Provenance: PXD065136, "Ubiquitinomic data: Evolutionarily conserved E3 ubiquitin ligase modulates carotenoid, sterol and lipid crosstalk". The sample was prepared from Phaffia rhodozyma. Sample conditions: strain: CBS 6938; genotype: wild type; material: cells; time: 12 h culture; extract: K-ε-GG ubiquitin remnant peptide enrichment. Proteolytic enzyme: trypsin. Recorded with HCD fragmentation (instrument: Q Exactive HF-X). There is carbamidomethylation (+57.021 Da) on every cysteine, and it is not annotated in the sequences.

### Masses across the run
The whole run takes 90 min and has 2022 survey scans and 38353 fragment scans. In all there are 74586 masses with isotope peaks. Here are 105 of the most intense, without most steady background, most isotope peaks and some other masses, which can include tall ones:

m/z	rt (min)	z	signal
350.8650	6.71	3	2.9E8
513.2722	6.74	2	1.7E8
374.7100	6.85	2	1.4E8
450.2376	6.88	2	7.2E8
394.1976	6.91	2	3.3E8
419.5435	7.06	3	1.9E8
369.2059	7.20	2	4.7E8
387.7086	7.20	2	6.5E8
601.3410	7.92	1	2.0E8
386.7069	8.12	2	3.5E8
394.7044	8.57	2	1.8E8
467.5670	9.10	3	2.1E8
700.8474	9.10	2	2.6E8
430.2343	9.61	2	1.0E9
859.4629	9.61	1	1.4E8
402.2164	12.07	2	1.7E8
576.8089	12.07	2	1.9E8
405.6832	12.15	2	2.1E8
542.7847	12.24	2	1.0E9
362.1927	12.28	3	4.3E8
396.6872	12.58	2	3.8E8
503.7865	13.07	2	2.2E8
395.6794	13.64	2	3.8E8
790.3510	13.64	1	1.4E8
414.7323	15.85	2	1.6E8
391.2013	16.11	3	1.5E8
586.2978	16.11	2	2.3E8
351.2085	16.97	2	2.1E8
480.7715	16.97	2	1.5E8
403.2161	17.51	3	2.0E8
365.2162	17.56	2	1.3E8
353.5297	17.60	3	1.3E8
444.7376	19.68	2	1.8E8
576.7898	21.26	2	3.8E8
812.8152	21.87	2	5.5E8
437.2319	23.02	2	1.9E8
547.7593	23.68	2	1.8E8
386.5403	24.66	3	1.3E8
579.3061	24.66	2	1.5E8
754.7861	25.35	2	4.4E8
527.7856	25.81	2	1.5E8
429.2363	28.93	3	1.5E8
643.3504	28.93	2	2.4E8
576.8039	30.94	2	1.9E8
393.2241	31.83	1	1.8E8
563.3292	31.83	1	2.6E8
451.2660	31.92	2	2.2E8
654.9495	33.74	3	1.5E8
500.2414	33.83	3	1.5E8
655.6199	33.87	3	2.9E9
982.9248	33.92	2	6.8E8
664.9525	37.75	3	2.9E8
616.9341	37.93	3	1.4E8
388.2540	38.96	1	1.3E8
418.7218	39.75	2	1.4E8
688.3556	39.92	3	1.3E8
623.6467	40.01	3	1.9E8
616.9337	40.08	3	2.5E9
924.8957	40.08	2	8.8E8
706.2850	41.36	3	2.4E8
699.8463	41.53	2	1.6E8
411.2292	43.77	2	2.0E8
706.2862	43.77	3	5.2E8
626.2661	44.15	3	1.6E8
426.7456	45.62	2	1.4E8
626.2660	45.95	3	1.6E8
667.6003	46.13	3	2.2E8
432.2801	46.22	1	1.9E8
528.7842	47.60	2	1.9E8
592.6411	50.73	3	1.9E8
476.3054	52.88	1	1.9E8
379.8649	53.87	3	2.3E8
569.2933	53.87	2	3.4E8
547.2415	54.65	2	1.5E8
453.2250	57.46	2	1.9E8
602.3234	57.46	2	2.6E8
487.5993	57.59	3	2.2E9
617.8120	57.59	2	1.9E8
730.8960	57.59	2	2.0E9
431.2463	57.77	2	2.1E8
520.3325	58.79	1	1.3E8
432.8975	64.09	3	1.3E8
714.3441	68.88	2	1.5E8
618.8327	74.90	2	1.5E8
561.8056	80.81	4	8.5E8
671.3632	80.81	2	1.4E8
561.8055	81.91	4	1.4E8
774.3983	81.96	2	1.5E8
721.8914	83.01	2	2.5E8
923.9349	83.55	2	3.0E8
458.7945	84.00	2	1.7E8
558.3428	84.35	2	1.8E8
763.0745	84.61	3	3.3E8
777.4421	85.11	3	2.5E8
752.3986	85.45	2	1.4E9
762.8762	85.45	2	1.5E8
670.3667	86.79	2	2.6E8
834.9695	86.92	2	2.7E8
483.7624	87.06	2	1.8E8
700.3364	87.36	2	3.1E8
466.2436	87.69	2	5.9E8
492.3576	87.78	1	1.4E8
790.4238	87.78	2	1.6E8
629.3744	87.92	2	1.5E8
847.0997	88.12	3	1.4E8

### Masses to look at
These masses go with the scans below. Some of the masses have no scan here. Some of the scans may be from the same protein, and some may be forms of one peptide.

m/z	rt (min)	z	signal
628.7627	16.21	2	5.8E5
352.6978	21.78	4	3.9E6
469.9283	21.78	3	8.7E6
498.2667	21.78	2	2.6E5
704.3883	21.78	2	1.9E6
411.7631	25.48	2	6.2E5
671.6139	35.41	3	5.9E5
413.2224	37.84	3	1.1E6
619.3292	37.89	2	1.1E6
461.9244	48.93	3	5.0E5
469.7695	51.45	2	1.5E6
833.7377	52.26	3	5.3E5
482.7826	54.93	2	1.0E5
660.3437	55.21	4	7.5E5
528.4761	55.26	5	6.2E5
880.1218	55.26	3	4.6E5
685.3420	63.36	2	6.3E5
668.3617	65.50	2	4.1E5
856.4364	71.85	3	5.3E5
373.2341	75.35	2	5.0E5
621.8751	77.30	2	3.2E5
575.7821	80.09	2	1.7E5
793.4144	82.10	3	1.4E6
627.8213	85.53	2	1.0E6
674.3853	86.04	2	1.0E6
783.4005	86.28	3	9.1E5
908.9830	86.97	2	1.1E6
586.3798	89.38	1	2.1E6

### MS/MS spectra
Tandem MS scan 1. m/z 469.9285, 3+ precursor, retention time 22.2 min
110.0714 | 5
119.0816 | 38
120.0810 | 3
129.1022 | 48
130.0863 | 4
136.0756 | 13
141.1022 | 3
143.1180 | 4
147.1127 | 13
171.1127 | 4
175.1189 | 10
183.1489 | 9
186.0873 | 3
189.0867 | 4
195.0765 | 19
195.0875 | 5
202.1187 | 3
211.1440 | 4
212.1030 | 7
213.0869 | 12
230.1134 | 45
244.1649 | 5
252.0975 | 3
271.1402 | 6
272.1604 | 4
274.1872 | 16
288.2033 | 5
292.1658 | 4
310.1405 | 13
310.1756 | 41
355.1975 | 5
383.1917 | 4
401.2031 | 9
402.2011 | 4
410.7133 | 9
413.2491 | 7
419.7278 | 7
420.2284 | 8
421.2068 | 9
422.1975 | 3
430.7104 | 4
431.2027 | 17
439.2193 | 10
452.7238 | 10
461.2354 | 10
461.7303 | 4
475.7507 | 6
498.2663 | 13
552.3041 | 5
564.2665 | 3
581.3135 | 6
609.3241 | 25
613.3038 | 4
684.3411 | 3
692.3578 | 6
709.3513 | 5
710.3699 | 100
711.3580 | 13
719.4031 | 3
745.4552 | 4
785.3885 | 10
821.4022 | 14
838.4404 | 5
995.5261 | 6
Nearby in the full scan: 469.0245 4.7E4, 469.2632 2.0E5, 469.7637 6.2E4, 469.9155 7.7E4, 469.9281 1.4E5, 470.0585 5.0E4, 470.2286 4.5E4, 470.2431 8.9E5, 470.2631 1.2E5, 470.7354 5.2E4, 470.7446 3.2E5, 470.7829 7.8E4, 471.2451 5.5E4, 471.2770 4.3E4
Marked peaks: y(1) +R at 175.1189; y(2) +V at 274.1872; y(5) +SHD at 613.3038; y(6) +A at 684.3411; y(7) +T at 785.3885; y(9) +PI at 995.5261; y(9)^2 at 498.2663; b(2) +LG at 171.1127; b(3) +K[+114.0429] at 413.2491; a(2) at 143.1180; Imm-H at 110.0714
Proposed sequence: LGK[+114.0429]PITASHDVR, fairly confident

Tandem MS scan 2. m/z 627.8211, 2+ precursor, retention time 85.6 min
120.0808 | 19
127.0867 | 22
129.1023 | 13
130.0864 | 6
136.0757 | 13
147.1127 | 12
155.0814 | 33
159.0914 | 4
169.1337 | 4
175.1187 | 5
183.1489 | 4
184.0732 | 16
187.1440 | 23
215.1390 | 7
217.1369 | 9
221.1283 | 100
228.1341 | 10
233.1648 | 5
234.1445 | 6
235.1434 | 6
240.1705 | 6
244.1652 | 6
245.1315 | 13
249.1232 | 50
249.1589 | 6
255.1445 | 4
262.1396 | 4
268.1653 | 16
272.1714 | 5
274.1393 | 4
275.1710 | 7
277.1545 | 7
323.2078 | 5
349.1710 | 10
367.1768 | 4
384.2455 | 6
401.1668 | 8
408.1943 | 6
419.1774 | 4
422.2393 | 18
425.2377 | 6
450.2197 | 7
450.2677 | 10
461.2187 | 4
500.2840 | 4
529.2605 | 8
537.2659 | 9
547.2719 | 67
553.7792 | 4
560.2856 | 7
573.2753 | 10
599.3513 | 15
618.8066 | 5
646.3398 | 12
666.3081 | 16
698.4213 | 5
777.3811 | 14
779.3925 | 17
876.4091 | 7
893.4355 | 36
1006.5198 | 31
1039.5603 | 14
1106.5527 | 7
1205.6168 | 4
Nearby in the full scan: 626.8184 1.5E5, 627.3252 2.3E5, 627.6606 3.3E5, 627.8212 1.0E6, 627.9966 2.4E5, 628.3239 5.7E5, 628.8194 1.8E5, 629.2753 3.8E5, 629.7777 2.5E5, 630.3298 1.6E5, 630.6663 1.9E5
Marked peaks: y(1) +K at 147.1127; y(3) +GA at 275.1710; y(4) +F at 422.2393; y(5) +D at 537.2659; y(6) +E at 666.3081; y(7) +L at 779.3925; y(8) +N at 893.4355; y(9) +I at 1006.5198; b(2) +TF at 249.1232; y(1)-H2O at 129.1023; y(1)-NH3 at 130.0864; y(8)-NH3 at 876.4091; a(2) at 221.1283; int(IN) at 228.1341; Imm-F at 120.0808
Proposed sequence: TFINLEDFGAK, confident

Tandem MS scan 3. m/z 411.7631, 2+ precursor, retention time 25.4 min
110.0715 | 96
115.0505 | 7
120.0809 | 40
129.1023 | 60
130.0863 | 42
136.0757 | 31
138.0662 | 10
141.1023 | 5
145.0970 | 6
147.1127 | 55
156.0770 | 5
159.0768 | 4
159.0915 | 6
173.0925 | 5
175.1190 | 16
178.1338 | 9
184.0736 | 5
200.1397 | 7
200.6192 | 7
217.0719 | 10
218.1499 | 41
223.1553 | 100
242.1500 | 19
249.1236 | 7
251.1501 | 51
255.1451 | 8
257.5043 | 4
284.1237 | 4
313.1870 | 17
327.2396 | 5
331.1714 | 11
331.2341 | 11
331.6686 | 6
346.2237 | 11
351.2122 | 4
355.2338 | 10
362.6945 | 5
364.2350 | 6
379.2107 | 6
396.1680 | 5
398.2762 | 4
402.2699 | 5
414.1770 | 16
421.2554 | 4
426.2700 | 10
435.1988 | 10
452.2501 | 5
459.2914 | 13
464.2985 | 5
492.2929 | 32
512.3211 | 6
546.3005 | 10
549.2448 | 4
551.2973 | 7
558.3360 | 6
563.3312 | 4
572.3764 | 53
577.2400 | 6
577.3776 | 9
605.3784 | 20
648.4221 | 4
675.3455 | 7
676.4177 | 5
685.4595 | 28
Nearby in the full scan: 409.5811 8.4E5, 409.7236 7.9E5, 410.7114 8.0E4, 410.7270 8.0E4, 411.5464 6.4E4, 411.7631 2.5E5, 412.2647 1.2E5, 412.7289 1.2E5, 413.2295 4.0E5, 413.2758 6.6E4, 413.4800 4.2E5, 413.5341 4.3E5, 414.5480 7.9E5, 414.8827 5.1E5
Marked peaks: y(1) +K at 147.1127; y(2) +A at 218.1499; y(3) +L at 331.2341; y(4) +A at 402.2699; y(5) +G at 459.2914; y(6) +I at 572.3764; y(7) +I at 685.4595; b(2) +HI at 251.1501; b(3) +I at 364.2350; b(4) +G at 421.2554; b(5) +A at 492.2929; b(6) +L at 605.3784; b(7) +A at 676.4177; y(1)-H2O at 129.1023; y(1)-NH3 at 130.0863; y(2)-H2O at 200.1397; b(3)-H2O at 346.2237; a(2) at 223.1553; a(5) at 464.2985; a(6) at 577.3776; a(7) at 648.4221; int(IGA) at 242.1500; int(GALA) at 313.1870; int(IIGA) at 355.2338; Imm-H at 110.0715
Proposed sequence: HIIGALAK, confident

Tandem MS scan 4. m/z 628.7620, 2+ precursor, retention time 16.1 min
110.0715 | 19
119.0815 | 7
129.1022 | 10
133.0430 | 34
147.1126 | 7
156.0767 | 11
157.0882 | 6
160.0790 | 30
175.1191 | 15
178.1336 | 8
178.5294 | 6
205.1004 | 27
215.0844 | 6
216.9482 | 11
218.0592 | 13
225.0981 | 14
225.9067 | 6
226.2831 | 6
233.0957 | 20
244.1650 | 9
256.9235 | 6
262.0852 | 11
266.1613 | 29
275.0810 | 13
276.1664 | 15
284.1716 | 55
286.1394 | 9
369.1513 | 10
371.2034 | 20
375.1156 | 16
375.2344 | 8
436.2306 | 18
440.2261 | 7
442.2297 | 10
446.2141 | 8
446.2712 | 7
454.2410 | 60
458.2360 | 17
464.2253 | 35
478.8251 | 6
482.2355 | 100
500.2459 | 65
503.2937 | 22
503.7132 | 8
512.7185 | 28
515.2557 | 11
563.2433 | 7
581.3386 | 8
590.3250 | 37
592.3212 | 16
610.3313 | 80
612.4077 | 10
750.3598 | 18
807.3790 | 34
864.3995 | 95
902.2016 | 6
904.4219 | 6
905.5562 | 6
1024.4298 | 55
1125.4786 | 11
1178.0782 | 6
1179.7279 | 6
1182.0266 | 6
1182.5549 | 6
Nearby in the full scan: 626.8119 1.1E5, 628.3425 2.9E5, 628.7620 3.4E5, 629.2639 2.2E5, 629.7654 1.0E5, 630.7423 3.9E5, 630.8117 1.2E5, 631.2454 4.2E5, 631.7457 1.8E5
Marked peaks: y(1) +R at 175.1191; y(2) +T at 276.1664; y(3) +V at 375.2344; y(4) +A at 446.2712; y(5) +G at 503.2937; y(6) +S at 590.3250; y(7) +C at 750.3598; y(8) +G at 807.3790; y(9) +G at 864.3995; y(10) +C at 1024.4298; y(10)^2 at 512.7185; y(11) +T at 1125.4786; y(11)^2 at 563.2433; b(2) +MT at 233.0957; y(10)-H2O^2 at 503.7132; b(2)-H2O at 215.0844; b(3)-H2O at 375.1156; a(2) at 205.1004; int(CGG) at 275.0810; Imm-C(cam) at 133.0430
Proposed sequence: MTCGGCSGAVTR, confident

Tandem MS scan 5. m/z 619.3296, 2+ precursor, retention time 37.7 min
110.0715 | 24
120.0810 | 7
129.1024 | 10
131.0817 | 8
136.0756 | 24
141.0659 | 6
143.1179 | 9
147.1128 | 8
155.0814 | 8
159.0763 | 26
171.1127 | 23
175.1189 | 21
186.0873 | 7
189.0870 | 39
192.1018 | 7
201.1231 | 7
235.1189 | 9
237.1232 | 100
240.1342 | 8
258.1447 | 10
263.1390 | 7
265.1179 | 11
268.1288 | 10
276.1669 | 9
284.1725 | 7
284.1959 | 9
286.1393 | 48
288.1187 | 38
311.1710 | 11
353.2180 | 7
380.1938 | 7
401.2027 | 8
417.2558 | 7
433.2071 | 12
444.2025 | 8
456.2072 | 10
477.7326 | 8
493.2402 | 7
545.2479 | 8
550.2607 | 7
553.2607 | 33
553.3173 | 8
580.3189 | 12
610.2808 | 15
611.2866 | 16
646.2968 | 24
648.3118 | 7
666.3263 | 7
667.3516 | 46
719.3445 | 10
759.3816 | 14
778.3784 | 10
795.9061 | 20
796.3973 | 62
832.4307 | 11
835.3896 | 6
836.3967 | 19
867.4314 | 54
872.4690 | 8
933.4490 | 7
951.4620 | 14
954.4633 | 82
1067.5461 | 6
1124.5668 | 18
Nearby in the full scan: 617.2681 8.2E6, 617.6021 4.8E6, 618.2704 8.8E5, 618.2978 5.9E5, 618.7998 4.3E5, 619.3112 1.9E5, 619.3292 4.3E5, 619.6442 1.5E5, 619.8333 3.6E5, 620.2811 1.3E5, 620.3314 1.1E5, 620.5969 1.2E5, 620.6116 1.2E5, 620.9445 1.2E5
Marked peaks: y(1) +R at 175.1189; y(2) +K[+114.0429] at 417.2558; y(3) +Y at 580.3189; y(4) +S at 667.3516; y(5) +E at 796.3973; y(6) +A at 867.4314; y(7) +S at 954.4633; y(7)^2 at 477.7326; y(8) +L at 1067.5461; y(9) +G at 1124.5668; b(2) +LG at 171.1127; b(3) +L at 284.1959; y(5)-H2O at 778.3784; b(4)-H2O at 353.2180; a(2) at 143.1179; int(GLS-H2O) at 240.1342; int(GLS) at 258.1447; int(SAE) at 288.1187; int(LSAE) at 401.2027; int(SYK[+114.0429]) at 493.2402; Imm-Y at 136.0756
Proposed sequence: LGLSAESYK[+114.0429]R, confident

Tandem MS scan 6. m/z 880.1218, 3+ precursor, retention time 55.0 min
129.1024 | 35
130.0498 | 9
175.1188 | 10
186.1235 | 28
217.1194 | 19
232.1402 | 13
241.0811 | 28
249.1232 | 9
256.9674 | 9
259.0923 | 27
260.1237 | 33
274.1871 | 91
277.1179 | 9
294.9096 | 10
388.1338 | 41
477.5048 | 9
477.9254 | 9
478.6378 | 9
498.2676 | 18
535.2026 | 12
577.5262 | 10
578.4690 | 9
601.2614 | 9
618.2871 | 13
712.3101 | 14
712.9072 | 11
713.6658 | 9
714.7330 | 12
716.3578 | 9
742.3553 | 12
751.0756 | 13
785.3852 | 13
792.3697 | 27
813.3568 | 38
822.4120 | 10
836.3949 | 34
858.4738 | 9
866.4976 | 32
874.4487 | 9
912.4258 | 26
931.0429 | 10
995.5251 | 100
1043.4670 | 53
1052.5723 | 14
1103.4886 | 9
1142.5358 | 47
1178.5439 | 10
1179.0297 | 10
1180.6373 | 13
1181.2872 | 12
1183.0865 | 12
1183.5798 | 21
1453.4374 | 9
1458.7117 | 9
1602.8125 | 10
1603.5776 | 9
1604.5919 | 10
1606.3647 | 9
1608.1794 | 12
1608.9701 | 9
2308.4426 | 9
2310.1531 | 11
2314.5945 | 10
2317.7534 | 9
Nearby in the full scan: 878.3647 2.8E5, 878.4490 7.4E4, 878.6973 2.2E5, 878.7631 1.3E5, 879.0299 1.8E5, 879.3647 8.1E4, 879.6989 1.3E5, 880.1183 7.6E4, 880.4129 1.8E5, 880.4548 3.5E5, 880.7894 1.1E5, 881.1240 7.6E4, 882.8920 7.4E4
Relative to scan 1, this peptide measures about 1230.58 Da heavier. Shared peaks include scan 1's y(1), y(2), y(7), y(9) and y(9)^2.
Marked peaks: y(1) +R at 175.1188; y(2) +V at 274.1871; y(7) at 785.3852; y(9) +PI at 995.5251; y(9)^2 at 498.2676; y(11) +GK at 1180.6373; y(15)^2 at 866.4976; y(18)^2 +DEK at 1052.5723; y(19)^3 +F at 751.0756; b(1) +[+42.0106]-S at 130.0498; b(2) +E at 259.0923; b(3) +E at 388.1338; b(4) +F at 535.2026; b(9) at 1103.4886; b(11) +K[+114.0429]L at 1458.7117; b(13)^2 +GK at 822.4120; b(20)^2 at 1183.0865; b(2)-H2O at 241.0811; precursor-NH3^3 at 874.4487; int(TAS) at 260.1237; b(20)^2+i at 1183.5798
Proposed sequence: [+42.0106]-SEEFDEKPVK[+114.0429]LGKPITASHDVR, confident

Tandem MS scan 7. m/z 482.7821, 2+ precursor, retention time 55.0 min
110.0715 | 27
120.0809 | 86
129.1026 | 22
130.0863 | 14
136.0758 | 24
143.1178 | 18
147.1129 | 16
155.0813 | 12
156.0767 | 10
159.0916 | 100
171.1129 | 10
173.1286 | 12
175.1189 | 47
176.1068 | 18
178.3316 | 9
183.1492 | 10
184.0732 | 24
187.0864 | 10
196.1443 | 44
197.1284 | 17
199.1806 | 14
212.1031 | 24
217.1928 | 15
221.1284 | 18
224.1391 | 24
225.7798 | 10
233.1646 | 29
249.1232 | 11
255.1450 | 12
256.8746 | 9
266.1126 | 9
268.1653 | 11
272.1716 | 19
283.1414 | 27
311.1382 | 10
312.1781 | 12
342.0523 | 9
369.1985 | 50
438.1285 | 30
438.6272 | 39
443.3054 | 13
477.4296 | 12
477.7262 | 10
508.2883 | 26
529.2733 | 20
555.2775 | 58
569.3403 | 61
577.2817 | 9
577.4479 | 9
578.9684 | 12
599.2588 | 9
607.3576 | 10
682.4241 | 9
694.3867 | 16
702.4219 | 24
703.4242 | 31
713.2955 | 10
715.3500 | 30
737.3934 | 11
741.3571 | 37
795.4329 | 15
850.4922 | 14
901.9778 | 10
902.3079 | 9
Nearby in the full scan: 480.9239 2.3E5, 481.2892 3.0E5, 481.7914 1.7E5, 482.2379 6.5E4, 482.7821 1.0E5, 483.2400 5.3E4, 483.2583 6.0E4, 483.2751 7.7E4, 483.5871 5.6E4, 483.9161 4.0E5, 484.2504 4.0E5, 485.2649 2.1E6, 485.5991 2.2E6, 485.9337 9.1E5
Marked peaks: y(1) +R at 175.1189; y(5) at 569.3403; y(6) +L at 682.4241; b(2) +NP at 212.1031; b(3) +A at 283.1414; b(3)-NH3 at 266.1126; a(3) at 255.1450
Proposed sequence: NPALPSPLR, tentative

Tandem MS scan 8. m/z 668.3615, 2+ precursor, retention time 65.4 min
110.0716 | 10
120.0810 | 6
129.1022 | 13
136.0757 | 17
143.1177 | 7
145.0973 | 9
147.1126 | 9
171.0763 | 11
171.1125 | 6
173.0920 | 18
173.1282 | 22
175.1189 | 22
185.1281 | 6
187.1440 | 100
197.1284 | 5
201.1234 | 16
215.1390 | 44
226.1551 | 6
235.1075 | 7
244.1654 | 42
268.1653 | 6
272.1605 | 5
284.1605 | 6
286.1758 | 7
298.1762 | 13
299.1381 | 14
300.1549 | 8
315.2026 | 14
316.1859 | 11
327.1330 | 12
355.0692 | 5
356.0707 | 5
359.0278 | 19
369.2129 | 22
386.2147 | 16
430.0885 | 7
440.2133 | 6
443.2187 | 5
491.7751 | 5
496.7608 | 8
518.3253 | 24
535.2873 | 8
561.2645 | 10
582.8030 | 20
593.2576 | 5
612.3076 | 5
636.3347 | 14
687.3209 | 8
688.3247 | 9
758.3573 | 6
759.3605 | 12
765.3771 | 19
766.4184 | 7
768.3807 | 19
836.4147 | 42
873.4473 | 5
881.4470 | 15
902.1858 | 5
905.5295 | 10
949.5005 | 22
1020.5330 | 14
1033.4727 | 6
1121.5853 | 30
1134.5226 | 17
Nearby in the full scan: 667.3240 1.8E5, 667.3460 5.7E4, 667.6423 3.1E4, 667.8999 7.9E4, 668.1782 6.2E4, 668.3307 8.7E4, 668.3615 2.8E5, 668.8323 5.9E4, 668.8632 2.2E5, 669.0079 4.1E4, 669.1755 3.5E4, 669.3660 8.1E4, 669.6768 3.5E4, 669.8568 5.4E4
Marked peaks: y(1) +K at 147.1126; y(2) +P at 244.1654; y(3) +A at 315.2026; y(5) +GY at 535.2873; y(6) +T at 636.3347; y(7) +E at 765.3771; y(8) +A at 836.4147; y(9) +L at 949.5005; y(10) +A at 1020.5330; y(11) +T at 1121.5853; b(2) +TL at 215.1390; b(3) +T at 316.1859; y(1)-H2O at 129.1022; y(2)-H2O at 226.1551; b(2)-H2O at 197.1284; b(3)-H2O at 298.1762; b(4)-H2O at 369.2129; a(2) at 187.1440; int(TA-CO) at 145.0973; int(TA) at 173.0920; int(AL) at 185.1281; int(YA) at 235.1075; int(LTA-H2O) at 268.1653; int(LTA) at 286.1758; Imm-Y at 136.0757
Proposed sequence: TLTALAETGYAPK, confident

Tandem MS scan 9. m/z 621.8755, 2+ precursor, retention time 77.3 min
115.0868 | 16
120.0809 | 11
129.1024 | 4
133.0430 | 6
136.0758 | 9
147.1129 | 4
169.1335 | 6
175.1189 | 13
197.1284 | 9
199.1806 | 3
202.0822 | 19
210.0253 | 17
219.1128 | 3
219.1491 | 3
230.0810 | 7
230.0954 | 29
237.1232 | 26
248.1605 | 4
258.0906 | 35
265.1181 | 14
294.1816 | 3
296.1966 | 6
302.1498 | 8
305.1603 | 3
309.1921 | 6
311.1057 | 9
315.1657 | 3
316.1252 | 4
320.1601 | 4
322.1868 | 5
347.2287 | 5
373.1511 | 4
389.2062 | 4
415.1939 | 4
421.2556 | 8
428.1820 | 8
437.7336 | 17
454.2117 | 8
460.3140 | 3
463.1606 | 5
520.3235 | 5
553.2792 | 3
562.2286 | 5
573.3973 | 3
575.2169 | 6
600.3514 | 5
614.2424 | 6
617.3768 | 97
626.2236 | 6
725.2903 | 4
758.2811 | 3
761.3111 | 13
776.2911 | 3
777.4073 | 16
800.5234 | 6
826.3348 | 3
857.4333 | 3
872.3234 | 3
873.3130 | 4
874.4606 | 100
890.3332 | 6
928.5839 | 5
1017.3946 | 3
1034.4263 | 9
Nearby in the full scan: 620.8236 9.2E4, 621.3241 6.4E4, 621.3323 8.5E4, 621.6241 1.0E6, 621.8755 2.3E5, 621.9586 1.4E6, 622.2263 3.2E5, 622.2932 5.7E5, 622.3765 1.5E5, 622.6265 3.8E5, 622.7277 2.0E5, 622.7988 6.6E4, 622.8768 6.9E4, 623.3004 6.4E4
Marked peaks: y(1) +K at 147.1129; y(2) +T at 248.1605; y(3) +V at 347.2287; y(4) +I at 460.3140; y(5) +L at 573.3973; y(7) +NI at 800.5234; y(8) +Q at 928.5839; b(2) +SN at 202.0822; b(3) +I at 315.1657; y(1)-H2O at 129.1024
Proposed sequence: SNIQNILIVTK, fairly confident

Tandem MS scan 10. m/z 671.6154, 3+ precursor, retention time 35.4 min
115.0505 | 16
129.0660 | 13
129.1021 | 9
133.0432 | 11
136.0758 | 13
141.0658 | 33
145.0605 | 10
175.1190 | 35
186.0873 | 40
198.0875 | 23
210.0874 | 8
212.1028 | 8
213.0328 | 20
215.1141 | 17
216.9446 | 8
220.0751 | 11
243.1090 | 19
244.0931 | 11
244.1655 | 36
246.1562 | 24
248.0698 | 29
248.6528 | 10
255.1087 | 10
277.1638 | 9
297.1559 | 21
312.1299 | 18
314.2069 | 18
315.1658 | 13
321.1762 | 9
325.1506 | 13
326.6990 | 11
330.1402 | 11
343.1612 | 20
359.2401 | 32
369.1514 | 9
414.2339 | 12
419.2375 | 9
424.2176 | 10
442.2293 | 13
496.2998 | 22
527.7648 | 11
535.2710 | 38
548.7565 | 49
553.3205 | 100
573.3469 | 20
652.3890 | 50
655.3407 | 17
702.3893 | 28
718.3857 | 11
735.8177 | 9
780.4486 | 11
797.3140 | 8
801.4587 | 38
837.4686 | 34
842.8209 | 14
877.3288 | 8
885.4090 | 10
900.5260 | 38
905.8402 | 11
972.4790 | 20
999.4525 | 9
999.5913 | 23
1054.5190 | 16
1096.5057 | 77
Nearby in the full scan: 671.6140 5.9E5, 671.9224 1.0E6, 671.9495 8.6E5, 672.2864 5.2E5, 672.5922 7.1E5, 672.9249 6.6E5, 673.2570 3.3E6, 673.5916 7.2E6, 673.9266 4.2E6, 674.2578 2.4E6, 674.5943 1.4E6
Marked peaks: none made
Proposed sequence: no confident match

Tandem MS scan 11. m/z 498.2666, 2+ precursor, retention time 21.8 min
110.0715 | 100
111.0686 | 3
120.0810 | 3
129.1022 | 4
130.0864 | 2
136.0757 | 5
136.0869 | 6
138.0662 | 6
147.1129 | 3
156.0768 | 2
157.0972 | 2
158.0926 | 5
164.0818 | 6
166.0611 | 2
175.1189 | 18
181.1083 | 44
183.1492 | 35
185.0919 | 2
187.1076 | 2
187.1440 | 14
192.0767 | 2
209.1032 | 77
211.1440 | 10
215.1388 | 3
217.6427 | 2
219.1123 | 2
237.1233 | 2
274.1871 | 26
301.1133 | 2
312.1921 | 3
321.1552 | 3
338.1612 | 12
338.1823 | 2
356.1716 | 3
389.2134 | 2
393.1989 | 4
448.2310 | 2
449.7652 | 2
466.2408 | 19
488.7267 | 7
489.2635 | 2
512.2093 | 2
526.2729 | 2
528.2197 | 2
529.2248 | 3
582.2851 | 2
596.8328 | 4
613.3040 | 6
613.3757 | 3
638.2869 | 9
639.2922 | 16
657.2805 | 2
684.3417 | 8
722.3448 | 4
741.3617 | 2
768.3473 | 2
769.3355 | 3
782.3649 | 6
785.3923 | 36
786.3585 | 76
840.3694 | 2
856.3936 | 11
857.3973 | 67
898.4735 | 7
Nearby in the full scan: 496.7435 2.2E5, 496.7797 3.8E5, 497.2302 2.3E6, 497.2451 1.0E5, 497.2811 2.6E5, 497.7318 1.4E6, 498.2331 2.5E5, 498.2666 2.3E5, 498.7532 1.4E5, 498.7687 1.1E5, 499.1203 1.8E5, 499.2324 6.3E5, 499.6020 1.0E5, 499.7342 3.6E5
Compared with scan 1, this peptide measures about 412.25 Da lighter. Shared peaks include that scan's y(1), y(2), y(5), y(6) and y(7).
Marked peaks: y(1) +R at 175.1189; y(2) +V at 274.1871; y(3) +D at 389.2134; y(4) +H at 526.2729; y(5) +S at 613.3040; y(6) +A at 684.3417; y(7) +T at 785.3923; y(7)^2 at 393.1989; y(8) +I at 898.4735; b(2) +PI at 211.1440; b(3) +T at 312.1921; b(7) at 722.3448; y(1)-NH3 at 158.0926; a(2) at 183.1492; precursor-H2O^2 at 489.2635; Imm-H at 110.0715
Proposed sequence: PITASHDVR, confident

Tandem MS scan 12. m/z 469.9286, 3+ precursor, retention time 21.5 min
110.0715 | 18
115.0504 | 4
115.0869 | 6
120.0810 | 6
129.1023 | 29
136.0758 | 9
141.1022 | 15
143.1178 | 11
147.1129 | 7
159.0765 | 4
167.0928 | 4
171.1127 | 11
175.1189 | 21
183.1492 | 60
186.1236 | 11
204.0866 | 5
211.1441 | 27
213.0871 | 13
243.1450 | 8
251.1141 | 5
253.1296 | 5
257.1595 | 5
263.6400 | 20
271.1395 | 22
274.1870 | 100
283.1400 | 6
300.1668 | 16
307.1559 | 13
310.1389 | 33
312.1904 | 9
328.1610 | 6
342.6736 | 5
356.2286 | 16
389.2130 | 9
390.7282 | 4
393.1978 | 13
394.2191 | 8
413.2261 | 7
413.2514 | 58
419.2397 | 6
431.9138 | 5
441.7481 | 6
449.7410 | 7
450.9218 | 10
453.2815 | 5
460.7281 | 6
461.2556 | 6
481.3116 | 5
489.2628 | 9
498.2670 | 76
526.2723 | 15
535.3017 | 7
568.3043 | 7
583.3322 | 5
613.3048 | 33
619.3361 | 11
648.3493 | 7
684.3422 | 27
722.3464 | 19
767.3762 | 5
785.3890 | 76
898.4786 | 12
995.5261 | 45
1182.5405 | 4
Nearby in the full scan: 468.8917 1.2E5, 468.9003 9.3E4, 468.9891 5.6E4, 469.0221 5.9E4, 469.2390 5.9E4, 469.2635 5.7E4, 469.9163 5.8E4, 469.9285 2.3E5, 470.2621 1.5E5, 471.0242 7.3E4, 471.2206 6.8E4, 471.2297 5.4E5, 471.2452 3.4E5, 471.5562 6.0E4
Same precursor as scan 1. Shared peaks include that scan's b(3), y(1), y(2), y(5), y(6), y(7), y(9) and y(9)^2.
Marked peaks: y(1) +R at 175.1189; y(2) +V at 274.1870; y(3) +D at 389.2130; y(4) +H at 526.2723; y(4)^2 at 263.6400; y(5) +S at 613.3048; y(5)^2 at 307.1559; y(6) +A at 684.3422; y(6)^2 at 342.6736; y(7) +T at 785.3890; y(7)^2 at 393.1978; y(8) +I at 898.4786; y(8)^2 at 449.7410; y(9) +P at 995.5261; y(9)^2 at 498.2670; y(10)^2 +K[+114.0429] at 619.3361; y(10)^3 at 413.2261; b(2) +LG at 171.1127; b(3) +K[+114.0429] at 413.2514; y(2)-NH3 at 257.1595; y(7)-H2O at 767.3762; y(9)-H2O^2 at 489.2628; a(2) at 143.1178; int(AS) at 159.0765; int(PI-CO) at 183.1492; int(PI) at 211.1441; int(GK[+114.0429]) at 300.1668; int(PIT) at 312.1904; int(K[+114.0429]PI) at 453.2815; Imm-H at 110.0715
Proposed sequence: LGK[+114.0429]PITASHDVR, confident

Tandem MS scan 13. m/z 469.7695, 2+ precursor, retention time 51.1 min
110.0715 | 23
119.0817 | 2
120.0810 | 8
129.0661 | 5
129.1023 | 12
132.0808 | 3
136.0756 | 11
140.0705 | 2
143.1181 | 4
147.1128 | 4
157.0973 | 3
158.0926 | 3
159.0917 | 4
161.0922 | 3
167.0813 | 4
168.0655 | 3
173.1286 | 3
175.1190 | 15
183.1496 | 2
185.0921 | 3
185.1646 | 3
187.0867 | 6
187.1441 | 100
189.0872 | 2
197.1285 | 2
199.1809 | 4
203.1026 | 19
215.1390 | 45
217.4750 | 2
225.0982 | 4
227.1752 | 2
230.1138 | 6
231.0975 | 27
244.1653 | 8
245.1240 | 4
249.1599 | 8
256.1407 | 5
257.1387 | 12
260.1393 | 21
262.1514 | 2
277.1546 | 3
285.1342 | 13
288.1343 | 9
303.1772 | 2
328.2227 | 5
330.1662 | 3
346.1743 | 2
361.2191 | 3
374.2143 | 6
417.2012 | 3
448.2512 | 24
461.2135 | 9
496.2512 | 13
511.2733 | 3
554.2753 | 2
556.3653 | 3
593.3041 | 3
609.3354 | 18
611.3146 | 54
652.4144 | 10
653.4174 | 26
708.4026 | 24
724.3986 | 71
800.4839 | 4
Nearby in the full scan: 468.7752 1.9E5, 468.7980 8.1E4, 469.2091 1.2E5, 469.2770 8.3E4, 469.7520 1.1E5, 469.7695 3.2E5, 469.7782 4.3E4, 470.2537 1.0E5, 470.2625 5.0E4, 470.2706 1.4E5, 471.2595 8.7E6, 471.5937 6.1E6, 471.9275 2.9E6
Marked peaks: y(1) +R at 175.1190; y(2) +S at 262.1514; y(3) +V at 361.2191; y(4) +S at 448.2512; y(5) +Y at 611.3146; y(6) +L at 724.3986; b(2) +TL at 215.1390; b(3) +L at 328.2227; y(1)-NH3 at 158.0926; y(2)-NH3 at 245.1240; y(5)-H2O at 593.3041; b(2)-H2O at 197.1285; a(2) at 187.1441; int(LL-CO) at 199.1809; int(LL) at 227.1752; int(LY-CO) at 249.1599; int(LY) at 277.1546; Imm-Y at 136.0756
Proposed sequence: TLLYSVSR, confident
Looks chimeric with: TEVLSSFR (2+), giving b(2) at 231.0975; b(3) at 330.1662; y(4) at 496.2512; y(5) at 609.3354; y(6) at 708.4026

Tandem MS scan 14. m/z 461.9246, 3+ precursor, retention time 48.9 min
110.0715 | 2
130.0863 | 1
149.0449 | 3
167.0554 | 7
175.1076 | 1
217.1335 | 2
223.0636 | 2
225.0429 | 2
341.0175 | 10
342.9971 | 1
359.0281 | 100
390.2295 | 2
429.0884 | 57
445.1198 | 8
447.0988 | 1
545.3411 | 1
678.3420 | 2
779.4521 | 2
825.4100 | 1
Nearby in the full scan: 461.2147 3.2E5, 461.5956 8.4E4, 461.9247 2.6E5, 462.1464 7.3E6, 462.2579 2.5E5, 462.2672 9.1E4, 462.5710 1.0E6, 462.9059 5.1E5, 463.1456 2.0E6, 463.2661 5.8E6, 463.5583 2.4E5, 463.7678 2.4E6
Marked peaks: y(5) at 545.3411; y(7) +PH at 779.4521; y(7)^2 at 390.2295; a(2) at 175.1076; Imm-H at 110.0715
Proposed sequence: TTTSTIPHSIIGR, tentative

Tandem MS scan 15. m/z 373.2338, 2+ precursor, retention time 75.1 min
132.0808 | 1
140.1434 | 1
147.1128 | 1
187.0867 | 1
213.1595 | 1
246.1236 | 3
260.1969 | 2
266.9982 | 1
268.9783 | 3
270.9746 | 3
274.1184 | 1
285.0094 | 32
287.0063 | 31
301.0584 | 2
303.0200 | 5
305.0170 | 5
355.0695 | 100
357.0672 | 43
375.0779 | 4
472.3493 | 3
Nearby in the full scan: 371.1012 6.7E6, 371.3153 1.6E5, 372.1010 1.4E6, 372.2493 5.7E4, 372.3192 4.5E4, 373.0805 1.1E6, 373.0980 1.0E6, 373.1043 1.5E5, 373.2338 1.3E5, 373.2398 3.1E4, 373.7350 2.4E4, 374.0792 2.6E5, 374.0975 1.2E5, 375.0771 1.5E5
Marked peaks: none made
Proposed sequence: not identified

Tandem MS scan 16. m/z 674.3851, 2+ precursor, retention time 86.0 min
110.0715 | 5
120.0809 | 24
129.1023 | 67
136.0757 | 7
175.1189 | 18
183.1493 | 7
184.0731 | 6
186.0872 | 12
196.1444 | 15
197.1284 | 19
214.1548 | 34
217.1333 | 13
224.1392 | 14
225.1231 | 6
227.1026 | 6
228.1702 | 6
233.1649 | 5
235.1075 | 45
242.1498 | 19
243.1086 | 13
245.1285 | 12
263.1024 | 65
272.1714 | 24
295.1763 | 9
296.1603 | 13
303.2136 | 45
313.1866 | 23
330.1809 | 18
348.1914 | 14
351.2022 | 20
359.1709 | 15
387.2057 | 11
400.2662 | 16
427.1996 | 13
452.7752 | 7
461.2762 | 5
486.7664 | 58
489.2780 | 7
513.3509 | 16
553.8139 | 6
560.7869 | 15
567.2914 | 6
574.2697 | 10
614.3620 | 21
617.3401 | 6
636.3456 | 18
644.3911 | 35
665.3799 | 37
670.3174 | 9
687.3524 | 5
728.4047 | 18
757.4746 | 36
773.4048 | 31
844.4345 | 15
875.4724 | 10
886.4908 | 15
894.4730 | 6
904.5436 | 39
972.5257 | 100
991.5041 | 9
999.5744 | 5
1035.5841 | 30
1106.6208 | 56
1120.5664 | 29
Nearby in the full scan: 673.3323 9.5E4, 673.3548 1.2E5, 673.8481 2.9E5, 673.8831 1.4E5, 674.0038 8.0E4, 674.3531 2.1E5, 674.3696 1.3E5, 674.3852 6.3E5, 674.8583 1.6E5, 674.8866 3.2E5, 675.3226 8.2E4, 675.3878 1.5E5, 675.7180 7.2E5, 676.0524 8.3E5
Marked peaks: y(1) +R at 175.1189; y(2) +P at 272.1714; y(3) +K at 400.2662; y(4) +L at 513.3509; y(5) +M at 644.3911; y(6) +L at 757.4746; y(7) +F at 904.5436; y(7)^2 at 452.7752; y(8) +M at 1035.5841; y(9) +A at 1106.6208; y(9)^2 at 553.8139; b(2) +QL at 242.1498; b(3) +A at 313.1866; b(2)-H2O at 224.1392; b(2)-NH3 at 225.1231; b(3)-H2O at 295.1763; b(3)-NH3 at 296.1603; b(4)-NH3 at 427.1996; b(5)-NH3 at 574.2697; b(6)-NH3 at 687.3524; a(2) at 214.1548; precursor-H2O^2 at 665.3799; Imm-F at 120.0809
Proposed sequence: QLAMFLMLKPR, confident

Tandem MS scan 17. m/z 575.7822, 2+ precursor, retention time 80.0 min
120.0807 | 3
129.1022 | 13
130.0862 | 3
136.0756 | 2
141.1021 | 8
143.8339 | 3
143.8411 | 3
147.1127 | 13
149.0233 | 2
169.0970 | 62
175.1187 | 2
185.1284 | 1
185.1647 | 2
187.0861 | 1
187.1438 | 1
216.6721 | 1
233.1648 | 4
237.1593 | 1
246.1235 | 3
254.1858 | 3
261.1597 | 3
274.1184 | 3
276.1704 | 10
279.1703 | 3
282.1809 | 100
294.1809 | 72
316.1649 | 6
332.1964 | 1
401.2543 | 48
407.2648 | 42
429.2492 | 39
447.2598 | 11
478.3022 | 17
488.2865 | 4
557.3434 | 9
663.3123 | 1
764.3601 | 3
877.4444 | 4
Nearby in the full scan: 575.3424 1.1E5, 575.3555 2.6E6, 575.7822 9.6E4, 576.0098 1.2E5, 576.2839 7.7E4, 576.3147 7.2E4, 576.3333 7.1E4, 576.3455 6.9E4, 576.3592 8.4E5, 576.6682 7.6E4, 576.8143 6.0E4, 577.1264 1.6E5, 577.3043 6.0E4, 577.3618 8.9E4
Marked peaks: y(1) +R at 175.1187; y(5) at 663.3123; y(6) +T at 764.3601; y(7) +L at 877.4444; b(2) +SW at 274.1184; a(2) at 246.1235
Proposed sequence: SWLTVEEMR, fairly confident

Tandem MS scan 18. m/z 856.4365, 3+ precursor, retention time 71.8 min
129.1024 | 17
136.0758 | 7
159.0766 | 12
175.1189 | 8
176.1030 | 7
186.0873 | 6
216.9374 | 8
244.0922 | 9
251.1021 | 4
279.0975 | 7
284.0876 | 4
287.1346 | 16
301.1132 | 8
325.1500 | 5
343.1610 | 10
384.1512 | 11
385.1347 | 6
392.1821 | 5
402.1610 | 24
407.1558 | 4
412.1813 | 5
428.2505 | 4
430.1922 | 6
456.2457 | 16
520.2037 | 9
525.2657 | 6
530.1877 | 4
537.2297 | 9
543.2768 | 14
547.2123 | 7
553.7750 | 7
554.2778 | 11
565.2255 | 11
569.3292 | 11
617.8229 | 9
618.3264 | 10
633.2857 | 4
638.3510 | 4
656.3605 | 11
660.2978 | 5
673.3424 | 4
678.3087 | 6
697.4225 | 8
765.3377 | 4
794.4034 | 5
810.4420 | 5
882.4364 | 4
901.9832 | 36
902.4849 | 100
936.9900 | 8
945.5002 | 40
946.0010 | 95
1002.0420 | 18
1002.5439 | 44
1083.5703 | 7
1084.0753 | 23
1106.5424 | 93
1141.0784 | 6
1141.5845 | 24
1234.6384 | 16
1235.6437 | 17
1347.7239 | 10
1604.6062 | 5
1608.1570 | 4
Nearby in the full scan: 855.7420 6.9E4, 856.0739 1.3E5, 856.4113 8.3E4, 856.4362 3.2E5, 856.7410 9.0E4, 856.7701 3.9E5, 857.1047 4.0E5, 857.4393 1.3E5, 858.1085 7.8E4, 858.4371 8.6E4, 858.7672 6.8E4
Marked peaks: y(1) +R at 175.1189; y(8) at 794.4034; y(11) +PQS at 1106.5424; y(11)^2 at 553.7750; y(12) +K at 1234.6384; y(12)^2 at 617.8229; y(13) +L at 1347.7239; y(18)^2 at 901.9832; y(19)^2 +S at 945.5002; y(20)^2 +L at 1002.0420; y(21)^2 +Y at 1083.5703; y(22)^2 +D at 1141.0784; b(2) +TG at 159.0766; b(3) +Q at 287.1346; b(4) +D at 402.1610; b(5) +Y at 565.2255; b(6) +L at 678.3087; b(7) +S at 765.3377; y(19)-NH3^2 at 936.9900; b(4)-H2O at 384.1512; b(4)-NH3 at 385.1347; b(5)-H2O at 547.2123; b(6)-H2O at 660.2978; a(5) at 537.2297; int(GQ) at 186.0873; int(QD) at 244.0922; int(DY-CO) at 251.1021; int(DY) at 279.0975; int(GQD) at 301.1132; int(PSSA) at 343.1610; int(DYL) at 392.1821; int(QDY) at 407.1558; int(PSSAI) at 456.2457; int(PSSAIL) at 569.3292; Imm-Y at 136.0758; y(12)^2+i at 618.3264; y(12)+i at 1235.6437
Proposed sequence: TGQDYLSPSSAILKPQSSSSASSIR, fairly confident

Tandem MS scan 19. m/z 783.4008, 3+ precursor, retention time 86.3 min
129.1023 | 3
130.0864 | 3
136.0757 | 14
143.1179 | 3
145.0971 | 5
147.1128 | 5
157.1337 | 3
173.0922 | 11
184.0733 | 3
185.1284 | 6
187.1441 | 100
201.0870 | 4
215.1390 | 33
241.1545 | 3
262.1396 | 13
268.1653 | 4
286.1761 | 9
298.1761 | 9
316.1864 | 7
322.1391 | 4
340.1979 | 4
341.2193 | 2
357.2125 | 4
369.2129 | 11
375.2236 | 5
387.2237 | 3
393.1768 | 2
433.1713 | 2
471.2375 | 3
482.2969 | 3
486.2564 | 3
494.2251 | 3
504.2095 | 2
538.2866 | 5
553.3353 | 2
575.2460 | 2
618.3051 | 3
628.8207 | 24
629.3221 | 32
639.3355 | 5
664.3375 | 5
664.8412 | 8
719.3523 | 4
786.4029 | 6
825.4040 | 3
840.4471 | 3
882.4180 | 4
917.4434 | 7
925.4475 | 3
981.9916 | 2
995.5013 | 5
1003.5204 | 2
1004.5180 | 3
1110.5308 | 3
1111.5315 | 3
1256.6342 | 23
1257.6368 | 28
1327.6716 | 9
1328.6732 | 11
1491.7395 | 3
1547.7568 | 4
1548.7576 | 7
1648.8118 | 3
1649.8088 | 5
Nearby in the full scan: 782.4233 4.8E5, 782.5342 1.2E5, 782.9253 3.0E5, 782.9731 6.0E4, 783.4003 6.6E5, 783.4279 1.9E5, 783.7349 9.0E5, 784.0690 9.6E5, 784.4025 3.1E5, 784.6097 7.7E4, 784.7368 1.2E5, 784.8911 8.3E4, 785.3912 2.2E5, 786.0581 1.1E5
Relative to scan 8, this peptide measures about 1012.47 Da heavier. Shared peaks include scan 8's b(2), b(3) and y(1). Moved by the same mass: that scan's y(2) to 1256.6342 (y(9) here), y(3) to 1327.6716 (y(10) here), y(5) to 1547.7568 (y(12) here), y(6) to 1648.8118 (y(13) here).
Marked peaks: y(1) +K at 147.1128; y(2) +D at 262.1396; y(3) +I at 375.2236; y(4) +Y at 538.2866; y(5) +T at 639.3355; y(6) +F at 786.4029; y(7) +M at 917.4434; y(9) +PK[+114.0429] at 1256.6342; y(9)^2 at 628.8207; y(10) +A at 1327.6716; y(10)^2 at 664.3375; y(12) +GY at 1547.7568; y(13) +T at 1648.8118; b(2) +TL at 215.1390; b(3) +T at 316.1864; b(4) +A at 387.2237; y(1)-H2O at 129.1023; y(1)-NH3 at 130.0864; y(3)-H2O at 357.2125; b(3)-H2O at 298.1761; b(4)-H2O at 369.2129; b(5)-H2O at 482.2969; b(6)-H2O at 553.3353; b(9)-H2O at 840.4471; a(2) at 187.1441; int(TA-CO) at 145.0971; int(AL-CO) at 157.1337; int(TA) at 173.0922; int(AL) at 185.1284; int(AE) at 201.0870; int(LTA-H2O) at 268.1653; int(LTA) at 286.1761; int(TGY) at 322.1391; int(PK[+114.0429]) at 340.1979; int(TGYA) at 393.1768; int(PK[+114.0429]M) at 471.2375; int(PK[+114.0429]MF) at 618.3051; int(PK[+114.0429]MFT) at 719.3523; int(PK[+114.0429]MFTY) at 882.4180; Imm-Y at 136.0757; y(9)^2+i at 629.3221; y(9)+i at 1257.6368; y(10)+i at 1328.6732; y(12)+i at 1548.7576; y(13)+i at 1649.8088
Proposed sequence: TLTALAETGYAPK[+114.0429]MFTYIDK, confident

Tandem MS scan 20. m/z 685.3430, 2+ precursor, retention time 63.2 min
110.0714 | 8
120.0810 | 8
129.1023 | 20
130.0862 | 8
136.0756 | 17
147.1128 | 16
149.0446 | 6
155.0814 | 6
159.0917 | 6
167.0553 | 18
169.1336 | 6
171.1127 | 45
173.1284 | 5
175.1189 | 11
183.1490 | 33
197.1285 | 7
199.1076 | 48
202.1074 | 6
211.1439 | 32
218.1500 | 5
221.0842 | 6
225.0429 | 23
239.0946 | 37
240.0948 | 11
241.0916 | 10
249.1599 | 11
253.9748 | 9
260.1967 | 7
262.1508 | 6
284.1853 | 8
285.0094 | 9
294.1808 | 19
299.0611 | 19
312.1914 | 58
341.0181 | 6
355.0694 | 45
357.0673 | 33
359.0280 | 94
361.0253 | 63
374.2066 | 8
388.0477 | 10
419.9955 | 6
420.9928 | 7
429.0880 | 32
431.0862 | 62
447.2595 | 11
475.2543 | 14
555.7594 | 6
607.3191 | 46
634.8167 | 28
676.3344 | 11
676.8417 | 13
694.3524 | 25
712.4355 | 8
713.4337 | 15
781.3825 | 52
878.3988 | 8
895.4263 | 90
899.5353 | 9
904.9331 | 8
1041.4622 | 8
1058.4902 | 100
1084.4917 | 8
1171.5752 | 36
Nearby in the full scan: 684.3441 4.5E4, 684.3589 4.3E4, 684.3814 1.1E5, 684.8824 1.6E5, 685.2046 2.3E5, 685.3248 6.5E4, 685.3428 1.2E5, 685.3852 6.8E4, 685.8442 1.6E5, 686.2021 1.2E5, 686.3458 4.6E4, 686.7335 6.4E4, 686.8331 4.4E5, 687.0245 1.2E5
Marked peaks: y(1) +R at 175.1189; y(2) +S at 262.1508; y(5) +PFT at 607.3191; y(6) +S at 694.3524; y(7) +S at 781.3825; y(8) +N at 895.4263; y(9) +Y at 1058.4902; y(10) +L at 1171.5752; y(11)^2 +P at 634.8167; b(2) +TP at 199.1076; b(3) +L at 312.1914; b(4) +Y at 475.2543; b(6) +NS at 676.3344; y(8)-NH3 at 878.3988; y(9)-NH3 at 1041.4622; b(3)-H2O at 294.1808; a(2) at 171.1127; a(4) at 447.2595; int(PL-CO) at 183.1490; int(PL) at 211.1439; int(PLY) at 374.2066; Imm-F at 120.0810; Imm-Y at 136.0756
Proposed sequence: TPLYNSSPFTSR, confident

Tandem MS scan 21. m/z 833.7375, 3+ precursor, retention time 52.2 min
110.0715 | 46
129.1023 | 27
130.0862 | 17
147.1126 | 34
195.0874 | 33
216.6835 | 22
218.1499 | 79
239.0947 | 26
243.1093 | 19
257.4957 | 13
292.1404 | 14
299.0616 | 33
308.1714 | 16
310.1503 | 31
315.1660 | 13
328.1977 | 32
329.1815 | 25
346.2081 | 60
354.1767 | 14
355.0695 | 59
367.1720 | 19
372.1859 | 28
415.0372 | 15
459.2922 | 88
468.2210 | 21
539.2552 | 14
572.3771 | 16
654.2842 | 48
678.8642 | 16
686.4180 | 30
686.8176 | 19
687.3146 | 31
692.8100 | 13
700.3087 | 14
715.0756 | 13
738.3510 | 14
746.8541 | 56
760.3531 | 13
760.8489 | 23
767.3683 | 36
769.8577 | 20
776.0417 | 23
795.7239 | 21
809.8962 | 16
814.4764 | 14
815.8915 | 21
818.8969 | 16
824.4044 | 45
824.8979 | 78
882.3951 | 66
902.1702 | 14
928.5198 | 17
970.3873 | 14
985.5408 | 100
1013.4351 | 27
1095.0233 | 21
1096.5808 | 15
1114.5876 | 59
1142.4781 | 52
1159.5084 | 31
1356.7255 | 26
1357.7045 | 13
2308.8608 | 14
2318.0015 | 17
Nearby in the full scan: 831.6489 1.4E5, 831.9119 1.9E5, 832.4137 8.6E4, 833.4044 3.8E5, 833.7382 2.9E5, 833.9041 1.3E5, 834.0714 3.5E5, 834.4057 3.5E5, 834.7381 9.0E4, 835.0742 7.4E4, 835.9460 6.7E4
Marked peaks: y(1) +K at 147.1126; y(2) +A at 218.1499; y(3) +Q at 346.2081; y(4) +L at 459.2922; y(5) +I at 572.3771; y(6) +N at 686.4180; y(7) +Q at 814.4764; y(8) +N at 928.5198; y(9) +G at 985.5408; y(10) +E at 1114.5876; y(11) +K[+114.0429] at 1356.7255; y(11)^2 at 678.8642; y(19)^2 at 1095.0233; y(20)^3 +H at 776.0417; b(3) +ATH at 310.1503; b(4) +G at 367.1720; b(5) +T at 468.2210; b(6) +A at 539.2552; b(7) +D at 654.2842; b(8) +I at 767.3683; b(9) +D at 882.3951; b(10) +M at 1013.4351; b(11) +E at 1142.4781; b(12)^2 +K[+114.0429] at 692.8100; y(1)-H2O at 129.1023; y(1)-NH3 at 130.0862; y(3)-H2O at 328.1977; y(3)-NH3 at 329.1815; y(10)-H2O at 1096.5808; b(3)-H2O at 292.1404; int(HG) at 195.0874; int(NQ) at 243.1093; int(EK[+114.0429]-H2O) at 354.1767; int(EK[+114.0429]) at 372.1859; Imm-H at 110.0715
Proposed sequence: ATHGTADIDMEK[+114.0429]EGNQNILQAK isolated at M+1, confident

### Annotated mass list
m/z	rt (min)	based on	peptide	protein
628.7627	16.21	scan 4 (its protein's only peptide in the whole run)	MTCGGCSGAVTR	Copper chaperone (A0A0F7SGH8) (rests on one peptide)
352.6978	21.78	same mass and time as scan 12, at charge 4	LGK[+114.0429]PITASHDVR	Amino-acid permease inda1 (A0A0F7SGX4)
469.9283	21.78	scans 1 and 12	LGK[+114.0429]PITASHDVR	Amino-acid permease inda1 (A0A0F7SGX4)
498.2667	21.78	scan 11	PITASHDVR	Amino-acid permease inda1 (A0A0F7SGX4)
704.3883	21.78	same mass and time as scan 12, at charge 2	LGK[+114.0429]PITASHDVR	Amino-acid permease inda1 (A0A0F7SGX4)
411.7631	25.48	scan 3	HIIGALAK	Atp-nad kinase (A0A0F7SIB7)
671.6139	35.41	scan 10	unassigned	-
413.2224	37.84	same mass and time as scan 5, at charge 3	LGLSAESYK[+114.0429]R	Amino-acid permease inda1 (A0A0F7SGX4)
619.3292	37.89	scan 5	LGLSAESYK[+114.0429]R	Amino-acid permease inda1 (A0A0F7SGX4)
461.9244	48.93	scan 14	TTTSTIPHSIIGR (uncertain)	MDM12, if the peptide is right
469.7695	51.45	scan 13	TLLYSVSR	Ubiquitin carboxyl-terminal hydrolase (A0A0F7SSL0)
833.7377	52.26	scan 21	ATHGTADIDMEK[+114.0429]EGNQNILQAK isolated at M+1	Amino-acid permease inda1 (A0A0F7SGX4)
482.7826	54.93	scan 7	NPALPSPLR (uncertain)	Atp-nad kinase (A0A0F7SIB7), if the peptide is right
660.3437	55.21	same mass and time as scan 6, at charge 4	[+42.0106]-SEEFDEKPVK[+114.0429]LGKPITASHDVR	Amino-acid permease inda1 (A0A0F7SGX4)
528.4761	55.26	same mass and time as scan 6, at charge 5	[+42.0106]-SEEFDEKPVK[+114.0429]LGKPITASHDVR	Amino-acid permease inda1 (A0A0F7SGX4)
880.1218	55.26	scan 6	[+42.0106]-SEEFDEKPVK[+114.0429]LGKPITASHDVR	Amino-acid permease inda1 (A0A0F7SGX4)
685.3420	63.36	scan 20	TPLYNSSPFTSR	MDM12
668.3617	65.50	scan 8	TLTALAETGYAPK	Amino-acid permease inda1 (A0A0F7SGX4)
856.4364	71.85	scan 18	TGQDYLSPSSAILKPQSSSSASSIR	Ubiquitin carboxyl-terminal hydrolase (A0A0F7SSL0)
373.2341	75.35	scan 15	unassigned	-
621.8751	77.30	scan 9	SNIQNILIVTK	Atp-nad kinase (A0A0F7SIB7)
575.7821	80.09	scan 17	SWLTVEEMR	Amino-acid permease inda1 (A0A0F7SGX4)
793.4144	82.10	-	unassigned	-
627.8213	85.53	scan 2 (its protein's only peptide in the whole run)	TFINLEDFGAK	Predicted translation elongation factor (A0A0F7SS63) (rests on one peptide)
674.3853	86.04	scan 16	QLAMFLMLKPR	Atp-nad kinase (A0A0F7SIB7)
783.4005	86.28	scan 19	TLTALAETGYAPK[+114.0429]MFTYIDK	Amino-acid permease inda1 (A0A0F7SGX4)
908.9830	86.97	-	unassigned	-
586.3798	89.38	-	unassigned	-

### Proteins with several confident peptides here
- Scans 1, 5, 6, 8, 11, 12, 17, 19 and 21: 8 peptides of Amino-acid permease inda1 (A0A0F7SGX4, Phaffia rhodozyma). These scans cover residues 2-23, 45-54, 63-84, 392-411 and 566-574 of its 597 residues.
- Scans 3, 9 and 16: 3 peptides of Atp-nad kinase (A0A0F7SIB7, Phaffia rhodozyma). These scans cover residues 262-272, 284-294 and 790-797 of its 959 residues. Scan 7 may belong here too.
- Scans 13 and 18: 2 peptides of Ubiquitin carboxyl-terminal hydrolase (A0A0F7SSL0, Phaffia rhodozyma). These scans cover residues 138-145 and 926-950 of its 992 residues.